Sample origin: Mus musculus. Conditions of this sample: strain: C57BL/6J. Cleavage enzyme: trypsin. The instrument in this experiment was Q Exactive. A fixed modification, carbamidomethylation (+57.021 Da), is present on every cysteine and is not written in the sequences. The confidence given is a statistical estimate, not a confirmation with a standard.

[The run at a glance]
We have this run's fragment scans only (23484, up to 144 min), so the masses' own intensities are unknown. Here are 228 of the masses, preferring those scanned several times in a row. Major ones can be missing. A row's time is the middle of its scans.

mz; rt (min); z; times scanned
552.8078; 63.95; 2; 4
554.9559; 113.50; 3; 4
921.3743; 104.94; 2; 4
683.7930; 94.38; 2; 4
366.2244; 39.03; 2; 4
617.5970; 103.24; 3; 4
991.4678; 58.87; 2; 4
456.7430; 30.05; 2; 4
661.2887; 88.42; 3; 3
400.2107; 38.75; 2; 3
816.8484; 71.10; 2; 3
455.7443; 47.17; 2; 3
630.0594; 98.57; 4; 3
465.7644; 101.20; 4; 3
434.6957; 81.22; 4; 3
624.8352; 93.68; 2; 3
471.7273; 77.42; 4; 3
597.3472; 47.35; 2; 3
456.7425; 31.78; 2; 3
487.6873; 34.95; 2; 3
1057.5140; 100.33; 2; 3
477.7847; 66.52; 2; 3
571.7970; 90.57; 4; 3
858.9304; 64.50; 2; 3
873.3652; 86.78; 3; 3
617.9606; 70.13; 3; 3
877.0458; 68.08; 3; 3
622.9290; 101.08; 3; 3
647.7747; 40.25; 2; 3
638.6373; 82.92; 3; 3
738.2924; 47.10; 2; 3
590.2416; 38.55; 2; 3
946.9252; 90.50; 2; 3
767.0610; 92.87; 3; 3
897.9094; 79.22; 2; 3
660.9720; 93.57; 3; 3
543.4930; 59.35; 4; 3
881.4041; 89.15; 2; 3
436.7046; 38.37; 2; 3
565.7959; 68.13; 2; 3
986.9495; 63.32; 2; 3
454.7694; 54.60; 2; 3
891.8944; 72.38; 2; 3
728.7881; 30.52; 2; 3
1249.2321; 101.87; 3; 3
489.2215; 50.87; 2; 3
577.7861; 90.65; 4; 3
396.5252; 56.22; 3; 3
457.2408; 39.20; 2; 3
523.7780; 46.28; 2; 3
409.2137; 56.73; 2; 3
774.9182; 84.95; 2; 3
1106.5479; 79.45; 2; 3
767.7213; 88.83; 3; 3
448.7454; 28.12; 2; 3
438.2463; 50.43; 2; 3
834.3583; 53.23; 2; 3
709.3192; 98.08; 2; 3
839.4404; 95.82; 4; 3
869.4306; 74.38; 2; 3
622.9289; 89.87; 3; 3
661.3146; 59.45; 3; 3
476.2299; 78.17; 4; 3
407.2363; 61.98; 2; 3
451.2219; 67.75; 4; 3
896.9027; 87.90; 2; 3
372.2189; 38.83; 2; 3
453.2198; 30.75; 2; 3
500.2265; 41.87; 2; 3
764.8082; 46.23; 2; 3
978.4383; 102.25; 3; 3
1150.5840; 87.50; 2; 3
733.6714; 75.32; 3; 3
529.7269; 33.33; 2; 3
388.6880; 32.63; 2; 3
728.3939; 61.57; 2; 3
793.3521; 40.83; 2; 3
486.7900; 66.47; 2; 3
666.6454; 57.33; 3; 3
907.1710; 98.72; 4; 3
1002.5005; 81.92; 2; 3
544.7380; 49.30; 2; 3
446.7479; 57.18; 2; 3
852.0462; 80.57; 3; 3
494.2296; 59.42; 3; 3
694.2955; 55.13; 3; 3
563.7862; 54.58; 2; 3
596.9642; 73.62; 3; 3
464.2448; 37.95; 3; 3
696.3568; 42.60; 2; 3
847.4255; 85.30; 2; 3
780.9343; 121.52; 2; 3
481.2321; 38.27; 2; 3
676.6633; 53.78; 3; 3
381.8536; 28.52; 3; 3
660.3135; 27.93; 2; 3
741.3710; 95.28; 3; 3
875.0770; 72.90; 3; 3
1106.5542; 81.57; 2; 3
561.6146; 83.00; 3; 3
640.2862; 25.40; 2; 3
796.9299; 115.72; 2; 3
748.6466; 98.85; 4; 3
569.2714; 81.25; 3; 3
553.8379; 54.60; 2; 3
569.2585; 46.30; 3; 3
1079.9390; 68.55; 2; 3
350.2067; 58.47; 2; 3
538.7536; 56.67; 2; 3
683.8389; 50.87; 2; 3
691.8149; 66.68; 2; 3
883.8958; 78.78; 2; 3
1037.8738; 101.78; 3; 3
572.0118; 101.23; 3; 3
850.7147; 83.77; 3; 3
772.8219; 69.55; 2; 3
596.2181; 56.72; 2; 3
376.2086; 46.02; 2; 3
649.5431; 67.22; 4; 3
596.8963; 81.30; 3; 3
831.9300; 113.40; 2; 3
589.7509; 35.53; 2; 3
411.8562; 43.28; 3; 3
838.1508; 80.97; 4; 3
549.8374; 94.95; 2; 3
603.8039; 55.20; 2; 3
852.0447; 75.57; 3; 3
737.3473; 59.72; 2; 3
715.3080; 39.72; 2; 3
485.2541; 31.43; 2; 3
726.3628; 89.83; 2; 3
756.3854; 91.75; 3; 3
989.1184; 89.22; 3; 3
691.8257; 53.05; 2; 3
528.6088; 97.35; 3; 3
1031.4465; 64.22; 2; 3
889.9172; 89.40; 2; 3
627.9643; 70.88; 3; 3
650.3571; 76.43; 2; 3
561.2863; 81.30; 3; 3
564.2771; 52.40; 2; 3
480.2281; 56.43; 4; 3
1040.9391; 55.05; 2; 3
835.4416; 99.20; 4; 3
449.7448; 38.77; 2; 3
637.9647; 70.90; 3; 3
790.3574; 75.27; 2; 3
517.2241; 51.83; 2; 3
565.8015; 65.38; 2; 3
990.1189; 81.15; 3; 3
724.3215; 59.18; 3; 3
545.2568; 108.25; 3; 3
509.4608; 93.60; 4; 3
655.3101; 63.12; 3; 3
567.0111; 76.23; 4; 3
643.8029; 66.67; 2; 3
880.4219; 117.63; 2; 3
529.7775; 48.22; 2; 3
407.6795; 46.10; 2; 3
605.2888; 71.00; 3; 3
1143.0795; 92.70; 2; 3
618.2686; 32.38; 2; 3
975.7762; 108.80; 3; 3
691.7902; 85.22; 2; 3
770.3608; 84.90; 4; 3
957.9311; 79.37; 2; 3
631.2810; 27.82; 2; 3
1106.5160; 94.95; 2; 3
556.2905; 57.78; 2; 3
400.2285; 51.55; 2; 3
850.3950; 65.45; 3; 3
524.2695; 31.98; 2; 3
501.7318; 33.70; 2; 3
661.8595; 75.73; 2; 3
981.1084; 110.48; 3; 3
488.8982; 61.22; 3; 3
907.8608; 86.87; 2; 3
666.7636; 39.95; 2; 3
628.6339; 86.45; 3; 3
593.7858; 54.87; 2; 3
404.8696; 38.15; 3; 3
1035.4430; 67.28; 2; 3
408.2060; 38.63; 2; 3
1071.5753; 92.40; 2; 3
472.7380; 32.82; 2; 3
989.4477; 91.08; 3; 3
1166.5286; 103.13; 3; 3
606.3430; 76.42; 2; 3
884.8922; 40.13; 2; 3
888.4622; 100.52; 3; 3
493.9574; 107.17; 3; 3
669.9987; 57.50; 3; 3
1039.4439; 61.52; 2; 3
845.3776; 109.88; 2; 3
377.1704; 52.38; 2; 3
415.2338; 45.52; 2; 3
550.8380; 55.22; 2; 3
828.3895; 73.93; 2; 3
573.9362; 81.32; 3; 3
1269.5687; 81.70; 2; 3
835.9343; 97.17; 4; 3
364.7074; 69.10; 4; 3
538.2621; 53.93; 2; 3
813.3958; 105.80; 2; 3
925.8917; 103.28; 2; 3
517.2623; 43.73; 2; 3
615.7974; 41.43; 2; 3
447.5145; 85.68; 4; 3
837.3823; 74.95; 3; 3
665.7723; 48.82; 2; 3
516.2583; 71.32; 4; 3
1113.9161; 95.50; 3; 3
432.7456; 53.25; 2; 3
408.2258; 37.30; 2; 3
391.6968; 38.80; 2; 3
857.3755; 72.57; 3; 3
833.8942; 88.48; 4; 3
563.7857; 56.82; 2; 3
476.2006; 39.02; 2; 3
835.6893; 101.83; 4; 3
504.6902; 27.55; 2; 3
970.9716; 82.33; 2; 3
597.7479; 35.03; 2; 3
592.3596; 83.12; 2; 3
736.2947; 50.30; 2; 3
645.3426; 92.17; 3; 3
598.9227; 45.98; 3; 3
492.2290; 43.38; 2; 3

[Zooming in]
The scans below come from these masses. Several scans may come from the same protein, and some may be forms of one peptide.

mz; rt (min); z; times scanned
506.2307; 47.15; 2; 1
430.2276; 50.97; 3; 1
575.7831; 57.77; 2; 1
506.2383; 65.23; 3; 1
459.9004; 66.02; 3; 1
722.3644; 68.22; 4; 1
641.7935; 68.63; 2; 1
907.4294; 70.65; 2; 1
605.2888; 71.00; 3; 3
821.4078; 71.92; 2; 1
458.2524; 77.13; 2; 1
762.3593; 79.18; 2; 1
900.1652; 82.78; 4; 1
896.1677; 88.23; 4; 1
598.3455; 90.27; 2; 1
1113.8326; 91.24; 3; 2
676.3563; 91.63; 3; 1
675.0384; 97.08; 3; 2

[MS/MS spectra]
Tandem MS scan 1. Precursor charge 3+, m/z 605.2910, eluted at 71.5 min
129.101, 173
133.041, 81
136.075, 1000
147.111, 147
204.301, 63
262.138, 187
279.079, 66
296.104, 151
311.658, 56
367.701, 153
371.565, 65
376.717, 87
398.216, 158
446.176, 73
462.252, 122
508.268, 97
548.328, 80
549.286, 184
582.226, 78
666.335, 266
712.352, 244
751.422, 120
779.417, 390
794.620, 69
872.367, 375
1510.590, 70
Peaks accounted for:
147.11 → y1
262.14 → y2
462.25 → y4
549.29 → y5
712.35 → y6
872.37 → y7
398.22 → b3
666.34 → b6
779.42 → b7
129.10 → y1-H2O
751.42 → a7
133.04 → imm C(cam)
136.08 → imm Y
Best match: FIHGPNLYCYSSIDK, probability 0.99
From: Hemopexin (Hpx, Q91X72)

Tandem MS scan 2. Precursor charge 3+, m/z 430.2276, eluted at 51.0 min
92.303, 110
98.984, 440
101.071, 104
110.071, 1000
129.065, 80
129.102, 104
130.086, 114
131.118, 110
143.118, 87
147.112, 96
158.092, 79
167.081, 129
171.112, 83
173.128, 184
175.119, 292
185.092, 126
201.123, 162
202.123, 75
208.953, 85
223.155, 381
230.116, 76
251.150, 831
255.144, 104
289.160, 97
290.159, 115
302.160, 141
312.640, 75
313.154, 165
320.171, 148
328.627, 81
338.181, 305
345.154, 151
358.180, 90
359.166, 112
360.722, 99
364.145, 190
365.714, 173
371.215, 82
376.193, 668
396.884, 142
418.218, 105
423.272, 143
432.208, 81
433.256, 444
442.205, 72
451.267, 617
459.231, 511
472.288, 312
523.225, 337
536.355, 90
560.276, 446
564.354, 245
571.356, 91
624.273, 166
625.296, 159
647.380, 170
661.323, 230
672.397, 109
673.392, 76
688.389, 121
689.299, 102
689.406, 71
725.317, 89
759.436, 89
Peaks accounted for:
175.12 → y1
289.16 → y2
376.19 → y3
523.23 → y4
624.27 → y5
312.64 → y5++
725.32 → y6
251.15 → b2
338.18 → b3
451.27 → b4
564.35 → b5
158.09 → y1-NH3
358.18 → y3-H2O
359.17 → y3-NH3
459.23 → y4-CH4SO
560.28 → y5-CH4SO
661.32 → y6-CH4SO
320.17 → b3-H2O
433.26 → b4-H2O
647.38 → b6-H2O
223.16 → a2
423.27 → a4
536.36 → a5
173.13 → internal LS-CO
201.12 → internal LS
110.07 → imm H
Best match: HLSLLTTM[Oxidation]SNR, probability 0.99
From: Vitamin D-binding protein (Gc, P21614)

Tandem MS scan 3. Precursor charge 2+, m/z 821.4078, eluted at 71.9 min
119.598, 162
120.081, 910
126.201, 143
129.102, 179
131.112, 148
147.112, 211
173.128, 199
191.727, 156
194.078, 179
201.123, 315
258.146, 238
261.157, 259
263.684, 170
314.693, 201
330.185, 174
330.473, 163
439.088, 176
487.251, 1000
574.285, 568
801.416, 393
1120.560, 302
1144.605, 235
Peaks accounted for:
147.11 → y1
261.16 → y2
487.25 → y4
574.29 → y5
801.42 → y7
1120.56 → y10
201.12 → b2
129.10 → y1-H2O
330.19 → b3-H2O
173.13 → a2
120.08 → imm F
Best match: VTFSSGYVNLSPENK, probability 0.99
From: Complement C5 (C5, P06684)

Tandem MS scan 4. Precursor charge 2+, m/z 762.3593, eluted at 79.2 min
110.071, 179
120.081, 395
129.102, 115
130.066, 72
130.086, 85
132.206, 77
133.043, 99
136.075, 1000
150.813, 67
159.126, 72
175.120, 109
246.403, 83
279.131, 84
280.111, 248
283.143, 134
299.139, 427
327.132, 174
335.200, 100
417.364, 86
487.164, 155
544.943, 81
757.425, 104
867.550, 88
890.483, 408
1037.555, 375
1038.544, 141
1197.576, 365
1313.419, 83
Peaks accounted for:
175.12 → y1
890.48 → y7
1037.56 → y8
1197.58 → y9
327.13 → b2
487.16 → b3
299.14 → a2
120.08 → imm F
133.04 → imm C(cam)
136.08 → imm Y
Best match: YYCFQGNK[Formyl]FLR, probability 0.35 or something unlisted, probability 0.65
From: Hemopexin (Hpx, Q91X72), if the peptide is right

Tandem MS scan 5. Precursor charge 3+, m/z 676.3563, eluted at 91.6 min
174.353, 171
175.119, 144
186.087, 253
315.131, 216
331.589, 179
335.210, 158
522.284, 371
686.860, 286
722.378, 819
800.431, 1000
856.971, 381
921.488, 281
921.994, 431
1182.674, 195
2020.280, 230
Peaks accounted for:
175.12 → y1
522.28 → y8++
686.86 → y11++
722.38 → y12++
800.43 → y13++
856.97 → y14++
921.49 → y15++
186.09 → b2
315.13 → b3
921.99 → y15++ 13C
Best match: ANELK[Formyl]ATIDQNLEDLRR, probability 0.40 or something unlisted, probability 0.60
From: Apolipoprotein A-IV (Apoa4, P06728), if the peptide is right

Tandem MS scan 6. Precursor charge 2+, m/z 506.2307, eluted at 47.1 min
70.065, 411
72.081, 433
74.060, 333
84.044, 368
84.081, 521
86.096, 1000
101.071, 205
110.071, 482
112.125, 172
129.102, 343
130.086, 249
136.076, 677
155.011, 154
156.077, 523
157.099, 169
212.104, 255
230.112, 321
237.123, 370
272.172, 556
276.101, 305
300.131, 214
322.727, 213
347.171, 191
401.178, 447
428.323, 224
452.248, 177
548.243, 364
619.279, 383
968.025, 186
Peaks accounted for:
156.08 → y1
300.13 → y3
401.18 → y4
548.24 → y5
619.28 → y6
230.11 → b3
212.10 → b3-H2O
101.07 → a2
74.06 → imm T
110.07 → imm H
136.08 → imm Y
Best match: GATYAFTGSH, probability 0.99
From: Hemopexin (Hpx, Q91X72)

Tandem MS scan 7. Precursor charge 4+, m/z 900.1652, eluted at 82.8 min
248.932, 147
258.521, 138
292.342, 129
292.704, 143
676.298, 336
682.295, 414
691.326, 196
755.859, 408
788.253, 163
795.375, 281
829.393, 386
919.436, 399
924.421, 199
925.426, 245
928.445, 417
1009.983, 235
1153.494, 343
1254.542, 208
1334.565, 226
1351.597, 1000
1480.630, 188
Peaks accounted for:
682.30 → y5
795.38 → y6
924.42 → y7
1153.49 → y9
1254.54 → y10
1351.60 → y11
676.30 → y11++
1480.63 → y12
691.33 → b6
755.86 → b13++
829.39 → b14++
928.45 → b16++
1009.98 → b17++
1334.57 → y11-NH3
919.44 → b16-H2O++
Best match: KLCM[Oxidation]AALSHQPQEFPTYVEPTNDEICEAFR, probability 0.90
From: Vitamin D-binding protein (Gc, P21614)

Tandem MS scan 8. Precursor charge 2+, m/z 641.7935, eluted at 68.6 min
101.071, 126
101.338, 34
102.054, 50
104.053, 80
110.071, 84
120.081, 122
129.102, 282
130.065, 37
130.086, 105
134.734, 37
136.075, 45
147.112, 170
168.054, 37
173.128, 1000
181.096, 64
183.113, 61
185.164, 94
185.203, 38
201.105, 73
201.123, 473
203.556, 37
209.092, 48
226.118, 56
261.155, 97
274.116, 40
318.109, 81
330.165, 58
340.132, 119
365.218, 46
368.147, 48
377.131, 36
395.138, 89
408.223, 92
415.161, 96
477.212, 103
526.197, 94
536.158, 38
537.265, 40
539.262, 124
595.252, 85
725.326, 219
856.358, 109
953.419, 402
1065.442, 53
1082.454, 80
Peaks accounted for:
147.11 → y1
261.16 → y2
408.22 → y3
539.26 → y4
725.33 → y6
856.36 → y7
953.42 → y8
477.21 → y8++
1082.45 → y9
201.12 → b2
330.17 → b3
129.10 → y1-H2O
130.09 → y1-NH3
1065.44 → y9-NH3
183.11 → b2-H2O
173.13 → a2
318.11 → internal MGE
415.16 → internal EPMG
102.05 → imm E
104.05 → imm M
120.08 → imm F
Best match: TVEPMGEMFNK, probability 0.99
From: Apolipoprotein A-IV (Apoa4, P06728)

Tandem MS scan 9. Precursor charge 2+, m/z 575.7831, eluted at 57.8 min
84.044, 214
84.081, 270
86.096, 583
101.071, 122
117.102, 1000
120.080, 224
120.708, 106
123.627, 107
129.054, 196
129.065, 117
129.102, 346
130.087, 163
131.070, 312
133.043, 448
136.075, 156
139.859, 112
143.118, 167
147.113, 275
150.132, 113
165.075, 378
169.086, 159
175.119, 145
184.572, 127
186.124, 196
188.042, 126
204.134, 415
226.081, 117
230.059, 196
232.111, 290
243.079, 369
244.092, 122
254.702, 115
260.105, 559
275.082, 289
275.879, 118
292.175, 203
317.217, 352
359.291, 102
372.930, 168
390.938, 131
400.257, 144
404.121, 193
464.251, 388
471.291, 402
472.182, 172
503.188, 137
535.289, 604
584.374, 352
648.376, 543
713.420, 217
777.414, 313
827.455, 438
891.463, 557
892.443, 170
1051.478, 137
Peaks accounted for:
147.11 → y1
204.13 → y2
317.22 → y3
464.25 → y4
535.29 → y5
648.38 → y6
777.41 → y7
891.46 → y8
1051.48 → y9
260.11 → b2
503.19 → b4
129.10 → y1-H2O
130.09 → y1-NH3
186.12 → y2-H2O
400.26 → y4-CH4SO
471.29 → y5-CH4SO
584.37 → y6-CH4SO
713.42 → y7-CH4SO
827.46 → y8-CH4SO
232.11 → a2
404.12 → internal CNE
84.04 → imm E-H2O
84.08 → imm K-NH3
86.10 → imm L/I
133.04 → imm C(cam)
Best match: VCNELAM[Oxidation]LGK, probability 0.99
From: Vitamin D-binding protein (Gc, P21614)

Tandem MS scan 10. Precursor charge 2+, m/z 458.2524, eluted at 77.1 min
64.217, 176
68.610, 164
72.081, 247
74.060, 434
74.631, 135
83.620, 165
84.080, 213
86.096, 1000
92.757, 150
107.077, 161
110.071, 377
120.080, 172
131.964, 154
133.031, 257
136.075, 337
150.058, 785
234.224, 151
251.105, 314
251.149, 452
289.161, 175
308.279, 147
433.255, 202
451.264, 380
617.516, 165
Relative to scan 2, this peptide measures about 373.17 Da lighter. Shared peaks include scan 2's b2 and b4. Moved by the same mass: that scan's y4 to 150.06 (y1 here), y5 to 251.11 (y2 here).
Peaks accounted for:
150.06 → y1
251.11 → y2
251.15 → b2
451.26 → b4
433.26 → b4-H2O
74.06 → imm T
86.10 → imm L/I
110.07 → imm H
Best match: HLSLLTTM, probability 0.98
From: Vitamin D-binding protein (Gc, P21614)

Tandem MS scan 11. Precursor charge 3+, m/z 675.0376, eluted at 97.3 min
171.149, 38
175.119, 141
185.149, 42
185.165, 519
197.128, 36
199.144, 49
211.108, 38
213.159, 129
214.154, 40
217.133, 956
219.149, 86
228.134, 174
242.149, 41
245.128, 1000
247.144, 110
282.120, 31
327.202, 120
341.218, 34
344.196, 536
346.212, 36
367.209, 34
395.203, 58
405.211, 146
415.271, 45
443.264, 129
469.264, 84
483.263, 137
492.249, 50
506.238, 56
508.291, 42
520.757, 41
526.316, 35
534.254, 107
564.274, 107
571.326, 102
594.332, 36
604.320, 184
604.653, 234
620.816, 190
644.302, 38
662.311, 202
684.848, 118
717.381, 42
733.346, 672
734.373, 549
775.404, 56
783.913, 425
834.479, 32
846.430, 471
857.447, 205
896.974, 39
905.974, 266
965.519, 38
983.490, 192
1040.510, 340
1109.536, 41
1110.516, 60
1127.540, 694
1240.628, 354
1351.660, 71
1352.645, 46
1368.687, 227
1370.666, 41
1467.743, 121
Peaks accounted for:
175.12 → y1
405.21 → y3
534.25 → y4
662.31 → y5
733.35 → y6
846.43 → y7
983.49 → y8
492.25 → y8++
1040.51 → y9
520.76 → y9++
1127.54 → y10
564.27 → y10++
1240.63 → y11
620.82 → y11++
1368.69 → y12
684.85 → y12++
1467.74 → y13
734.37 → y13++
783.91 → y14++
857.45 → y15++
905.97 → y16++
604.32 → y16+++
213.16 → b2
644.30 → y5-H2O
1109.54 → y10-H2O
1110.52 → y10-NH3
1351.66 → y12-NH3
775.40 → y14-NH3++
896.97 → y16-H2O++
185.17 → a2
171.15 → internal VV-CO
197.13 → internal VP
199.14 → internal VV
214.15 → internal QL-CO
217.13 → internal PF-CO
219.15 → internal FV-CO
228.13 → internal VQ
242.15 → internal QL
245.13 → internal PF
247.14 → internal FV
282.12 → internal SGH
327.20 → internal VVQ
341.22 → internal VQL
344.20 → internal VPF
346.21 → internal FVV
395.20 → internal LSGH
443.26 → internal VPFV
571.33 → internal PFVVQ
604.65 → y16+++ 13C
Best match: LVPFVVQLSGHLAQETER, probability 0.99
From: Apolipoprotein A-IV (Apoa4, P06728)

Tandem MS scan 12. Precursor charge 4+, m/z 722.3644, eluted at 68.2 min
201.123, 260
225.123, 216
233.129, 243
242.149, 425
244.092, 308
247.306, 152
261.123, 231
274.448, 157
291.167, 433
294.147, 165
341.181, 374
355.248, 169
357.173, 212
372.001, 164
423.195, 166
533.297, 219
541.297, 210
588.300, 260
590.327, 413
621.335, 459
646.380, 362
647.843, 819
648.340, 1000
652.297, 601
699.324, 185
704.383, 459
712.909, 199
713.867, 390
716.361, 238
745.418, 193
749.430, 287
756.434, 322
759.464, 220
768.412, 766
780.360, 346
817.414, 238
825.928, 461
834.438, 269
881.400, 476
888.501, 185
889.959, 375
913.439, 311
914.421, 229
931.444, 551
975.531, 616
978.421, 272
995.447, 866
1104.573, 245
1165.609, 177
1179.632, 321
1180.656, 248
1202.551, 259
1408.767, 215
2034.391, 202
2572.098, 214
Peaks accounted for:
294.15 → y2
423.20 → y3
652.30 → y5
780.36 → y6
881.40 → y7
995.45 → y8
242.15 → b2
621.34 → b5
749.43 → b6
1179.63 → b10
590.33 → b10++
647.84 → b11++
704.38 → b12++
768.41 → b13++
825.93 → b14++
889.96 → b15++
588.30 → y5-CH4SO
716.36 → y6-CH4SO
931.44 → y8-CH4SO
978.42 → y8-NH3
225.12 → b2-NH3
817.41 → b14-NH3++
233.13 → internal PY-CO
244.09 → internal QD
261.12 → internal PY
648.34 → b11++ 13C
Best match: LQEHLKPYAVDLQDQINTQTQEM[Oxidation]K, probability 0.99
From: Apolipoprotein A-IV (Apoa4, P06728)

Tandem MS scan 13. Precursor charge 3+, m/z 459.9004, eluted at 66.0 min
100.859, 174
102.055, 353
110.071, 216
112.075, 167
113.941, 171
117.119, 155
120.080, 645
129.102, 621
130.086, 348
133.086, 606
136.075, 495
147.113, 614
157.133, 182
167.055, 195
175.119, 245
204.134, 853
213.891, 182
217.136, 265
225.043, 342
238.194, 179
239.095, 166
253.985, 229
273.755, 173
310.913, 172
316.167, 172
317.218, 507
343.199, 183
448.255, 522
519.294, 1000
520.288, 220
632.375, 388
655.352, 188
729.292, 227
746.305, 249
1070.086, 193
Compared with scan 9, this peptide measures about 227.13 Da heavier. The peaks in common include that scan's y1, y2 and y3.
Peaks accounted for:
147.11 → y1
204.13 → y2
317.22 → y3
448.26 → y4
519.29 → y5
632.38 → y6
343.20 → b3
746.31 → b6
129.10 → y1-H2O
130.09 → y1-NH3
729.29 → b6-NH3
316.17 → internal LAM
102.06 → imm E
Best match: DKVCNELAMLGK, probability 0.99
From: Vitamin D-binding protein (Gc, P21614)

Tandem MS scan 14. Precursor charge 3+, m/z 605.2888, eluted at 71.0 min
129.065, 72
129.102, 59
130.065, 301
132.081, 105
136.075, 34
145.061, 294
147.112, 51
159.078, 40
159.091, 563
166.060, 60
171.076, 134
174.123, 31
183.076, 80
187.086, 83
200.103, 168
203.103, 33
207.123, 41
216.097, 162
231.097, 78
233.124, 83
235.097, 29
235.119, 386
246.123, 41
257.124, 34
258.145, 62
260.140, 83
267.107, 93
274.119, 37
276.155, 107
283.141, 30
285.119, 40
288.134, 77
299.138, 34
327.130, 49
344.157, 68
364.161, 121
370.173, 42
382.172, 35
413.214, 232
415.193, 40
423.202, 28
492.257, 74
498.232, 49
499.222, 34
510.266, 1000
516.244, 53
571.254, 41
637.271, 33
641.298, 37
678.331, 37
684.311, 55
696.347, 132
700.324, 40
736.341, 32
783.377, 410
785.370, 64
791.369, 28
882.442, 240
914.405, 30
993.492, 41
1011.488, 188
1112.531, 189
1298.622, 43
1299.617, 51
Peaks accounted for:
147.11 → y1
276.16 → y2
413.21 → y3
510.27 → y4
696.35 → y5
783.38 → y6
882.44 → y7
1011.49 → y8
1112.53 → y9
1298.62 → y10
700.32 → y11++
145.06 → b2
216.10 → b3
344.16 → b4
415.19 → b5
516.24 → b6
129.10 → y1-H2O
258.15 → y2-H2O
492.26 → y4-H2O
678.33 → y5-H2O
993.49 → y8-H2O
641.30 → y10-NH3++
791.37 → y13-NH3++
327.13 → b4-NH3
498.23 → b6-H2O
499.22 → b6-NH3
684.31 → b7-H2O
914.41 → b9-H2O
129.07 → internal GA
200.10 → internal AQ
203.10 → internal TE-CO
207.12 → internal PH-CO
231.10 → internal TE
235.12 → internal PH
246.12 → internal SW-CO
257.12 → internal GAQ
260.14 → internal TW-CO
267.11 → internal HE
274.12 → internal SW
288.13 → internal TW
364.16 → internal PHE
159.09 → imm W
1299.62 → y10 13C
Best match: SGAQATWTEVSWPHEK, probability 0.99
From: Hemopexin (Hpx, Q91X72)

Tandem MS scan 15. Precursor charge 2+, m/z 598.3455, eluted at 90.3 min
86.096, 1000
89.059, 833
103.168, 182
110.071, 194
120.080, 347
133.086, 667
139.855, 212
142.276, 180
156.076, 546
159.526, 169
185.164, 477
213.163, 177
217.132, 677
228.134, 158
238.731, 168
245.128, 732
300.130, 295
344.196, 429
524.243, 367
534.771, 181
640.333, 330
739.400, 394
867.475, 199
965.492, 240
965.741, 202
Relative to scan 11, this peptide measures about 827.41 Da lighter. Shared peaks include that scan's b2. Moved by the same mass: scan 11's y8 to 156.08 (y1 here), y10 to 300.13 (y3 here), y13 to 640.33 (y6 here).
Peaks accounted for:
156.08 → y1
300.13 → y3
640.33 → y6
739.40 → y7
213.16 → b2
524.24 → y5-NH3
185.16 → a2
217.13 → internal PF-CO
228.13 → internal VQ
245.13 → internal PF
344.20 → internal VPF
86.10 → imm L/I
110.07 → imm H
120.08 → imm F
Best match: LVPFVVQLSGH, probability 0.99
From: Apolipoprotein A-IV (Apoa4, P06728)

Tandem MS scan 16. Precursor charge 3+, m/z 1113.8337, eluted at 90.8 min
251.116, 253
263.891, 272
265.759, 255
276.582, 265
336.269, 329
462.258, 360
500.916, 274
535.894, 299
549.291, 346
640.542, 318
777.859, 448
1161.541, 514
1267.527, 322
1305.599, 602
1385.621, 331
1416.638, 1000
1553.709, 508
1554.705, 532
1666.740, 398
Peaks accounted for:
462.26 → y4
549.29 → y5
1553.71 → y13
1305.60 → y23++
1385.62 → y24++
1554.71 → y13 13C
Best match: SLGPNTCSSN[Deamidated]GSSLYFIHGPNLYCYSSIDK, probability 0.30 or SLGPNTCSSNGSSLYFIHGPN[Deamidated]LYCYSSIDK, probability 0.20 or something unlisted, probability 0.50
These differ only in where the modification sits.
From: Hemopexin (Hpx, Q91X72), if the peptide is right

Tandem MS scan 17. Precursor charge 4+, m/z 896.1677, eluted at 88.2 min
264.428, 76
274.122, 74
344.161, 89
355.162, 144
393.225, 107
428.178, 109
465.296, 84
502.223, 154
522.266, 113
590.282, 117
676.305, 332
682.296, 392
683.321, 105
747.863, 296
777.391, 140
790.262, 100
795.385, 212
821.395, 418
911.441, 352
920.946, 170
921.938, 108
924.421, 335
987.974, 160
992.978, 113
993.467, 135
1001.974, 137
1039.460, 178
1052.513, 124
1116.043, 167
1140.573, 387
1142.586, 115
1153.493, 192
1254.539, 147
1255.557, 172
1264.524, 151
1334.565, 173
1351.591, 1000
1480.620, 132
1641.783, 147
Relative to scan 7, the neutral mass is about 15.99 Da lighter. Shared peaks include scan 7's y5, y6, y7, y9, y10, y11, y11++ and y12. Moved by the same mass, divided by the ion's charge: scan 7's b13++ to 747.86, b14++ to 821.40, b17++ to 1001.97.
Peaks accounted for:
393.23 → y3
522.27 → y4
682.30 → y5
795.39 → y6
924.42 → y7
1039.46 → y8
1153.49 → y9
1254.54 → y10
1351.59 → y11
676.31 → y11++
1480.62 → y12
993.47 → y25+++
1140.57 → b10
747.86 → b13++
1641.78 → b14
821.40 → b14++
1001.97 → b17++
1116.04 → b19++
1334.57 → y11-NH3
911.44 → b16-H2O++
992.98 → b17-H2O++
274.12 → internal LC
355.16 → internal PQE
428.18 → internal PTND
590.28 → internal PTYVE
Best match: KLCMAALSHQPQEFPTYVEPTNDEICEAFR, probability 0.99
From: Vitamin D-binding protein (Gc, P21614)

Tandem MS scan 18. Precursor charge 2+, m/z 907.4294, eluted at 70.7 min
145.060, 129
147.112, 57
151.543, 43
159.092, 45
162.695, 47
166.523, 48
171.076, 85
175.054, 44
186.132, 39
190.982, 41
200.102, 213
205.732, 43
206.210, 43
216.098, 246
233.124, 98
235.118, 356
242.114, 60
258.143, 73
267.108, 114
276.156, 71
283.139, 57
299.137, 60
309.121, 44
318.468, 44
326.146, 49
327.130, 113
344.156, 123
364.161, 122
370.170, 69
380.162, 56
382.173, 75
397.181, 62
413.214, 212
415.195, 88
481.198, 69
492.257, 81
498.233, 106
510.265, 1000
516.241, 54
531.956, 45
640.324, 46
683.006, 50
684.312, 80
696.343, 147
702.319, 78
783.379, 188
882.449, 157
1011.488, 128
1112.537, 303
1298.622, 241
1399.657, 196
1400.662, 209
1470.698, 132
The same neutral mass as scan 14, at another charge and at about the same time. The peaks in common include scan 14's y3, y4, y5, y6, y7, y8, y9 and y10.
Peaks accounted for:
147.11 → y1
276.16 → y2
413.21 → y3
510.27 → y4
696.34 → y5
783.38 → y6
882.45 → y7
1011.49 → y8
1112.54 → y9
1298.62 → y10
1399.66 → y11
1470.70 → y12
145.06 → b2
216.10 → b3
344.16 → b4
415.20 → b5
516.24 → b6
702.32 → b7
258.14 → y2-H2O
492.26 → y4-H2O
326.15 → b4-H2O
327.13 → b4-NH3
397.18 → b5-H2O
498.23 → b6-H2O
684.31 → b7-H2O
200.10 → internal AQ
235.12 → internal PH
267.11 → internal HE
364.16 → internal PHE
159.09 → imm W
1400.66 → y11 13C
Best match: SGAQATWTEVSWPHEK, probability 0.99
From: Hemopexin (Hpx, Q91X72)

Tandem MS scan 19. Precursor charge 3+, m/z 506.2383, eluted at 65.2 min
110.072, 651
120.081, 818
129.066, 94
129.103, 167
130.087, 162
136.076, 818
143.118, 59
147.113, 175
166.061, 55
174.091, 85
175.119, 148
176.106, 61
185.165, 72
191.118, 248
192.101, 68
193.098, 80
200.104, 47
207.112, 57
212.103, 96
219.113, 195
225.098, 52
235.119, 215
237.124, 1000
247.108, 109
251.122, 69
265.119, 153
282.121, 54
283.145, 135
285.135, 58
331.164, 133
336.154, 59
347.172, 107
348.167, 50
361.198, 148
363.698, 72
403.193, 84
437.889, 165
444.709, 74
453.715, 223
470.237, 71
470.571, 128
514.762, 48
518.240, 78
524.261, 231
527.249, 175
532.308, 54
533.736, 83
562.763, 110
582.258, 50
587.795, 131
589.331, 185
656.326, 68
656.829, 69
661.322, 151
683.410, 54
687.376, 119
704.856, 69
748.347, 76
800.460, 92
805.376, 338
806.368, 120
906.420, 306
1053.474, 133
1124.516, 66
Relative to scan 6, this peptide measures about 505.25 Da heavier. Shifted by that mass: scan 6's y1 to 661.32 (y4 here), y3 to 805.38 (y6 here), y4 to 906.42 (y7 here), y6 to 1124.52 (y9 here).
Peaks accounted for:
175.12 → y1
361.20 → y2
524.26 → y3
661.32 → y4
331.16 → y4++
748.35 → y5
805.38 → y6
403.19 → y6++
906.42 → y7
453.72 → y7++
527.25 → y8++
1124.52 → y9
562.76 → y9++
129.07 → b2
444.71 → y7-H2O++
518.24 → y8-H2O++
212.10 → b3-H2O
191.12 → internal AF-CO
219.11 → internal AF
225.10 → internal SH
237.12 → internal TY-CO
247.11 → internal TY-H2O
265.12 → internal TY
282.12 → internal GSH
336.15 → internal ATY
110.07 → imm H
120.08 → imm F
136.08 → imm Y
Best match: GATYAFTGSHYWR, probability 0.99
From: Hemopexin (Hpx, Q91X72)

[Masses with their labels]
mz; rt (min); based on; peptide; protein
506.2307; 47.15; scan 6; GATYAFTGSH; Hpx
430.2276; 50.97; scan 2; HLSLLTTM[Oxidation]SNR; Gc
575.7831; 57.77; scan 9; VCNELAM[Oxidation]LGK; Gc
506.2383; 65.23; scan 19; GATYAFTGSHYWR; Hpx
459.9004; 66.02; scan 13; DKVCNELAMLGK; Gc
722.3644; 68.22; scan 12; LQEHLKPYAVDLQDQINTQTQEM[Oxidation]K; Apoa4
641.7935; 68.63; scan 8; TVEPMGEMFNK; Apoa4
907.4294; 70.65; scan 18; SGAQATWTEVSWPHEK; Hpx
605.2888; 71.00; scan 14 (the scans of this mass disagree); SGAQATWTEVSWPHEK; Hpx
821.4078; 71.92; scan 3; VTFSSGYVNLSPENK; C5
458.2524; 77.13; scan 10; HLSLLTTM; Gc
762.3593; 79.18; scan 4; YYCFQGNK[Formyl]FLR (only a guess); Hpx, if the peptide is right
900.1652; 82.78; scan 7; KLCM[Oxidation]AALSHQPQEFPTYVEPTNDEICEAFR; Gc
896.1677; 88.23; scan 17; KLCMAALSHQPQEFPTYVEPTNDEICEAFR; Gc
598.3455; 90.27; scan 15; LVPFVVQLSGH; Apoa4
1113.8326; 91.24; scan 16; SLGPNTCSSN[Deamidated]GSSLYFIHGPNLYCYSSIDK (only a guess); Hpx, if the peptide is right
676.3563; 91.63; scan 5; ANELK[Formyl]ATIDQNLEDLRR (only a guess); Apoa4, if the peptide is right
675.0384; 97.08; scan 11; LVPFVVQLSGHLAQETER; Apoa4

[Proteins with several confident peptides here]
- Scans 1, 6, 14, 18 and 19: 4 peptides of Hemopexin (Hpx, Q91X72). These scans cover residues 270-282, 385-400 and 425-439 of its 460 residues. Scans 4 and 16 may belong here too.
- Scans 2, 7, 9, 10, 13 and 17: 5 peptides of Vitamin D-binding protein (Gc, P21614). These scans cover residues 26-37, 120-149 and 208-218 of its 476 residues.
- Scans 8, 11, 12 and 15: 4 peptides of Apolipoprotein A-IV (Apoa4, P06728). These scans cover residues 80-97, 131-154 and 306-316 of its 395 residues. Scan 5 may belong here too.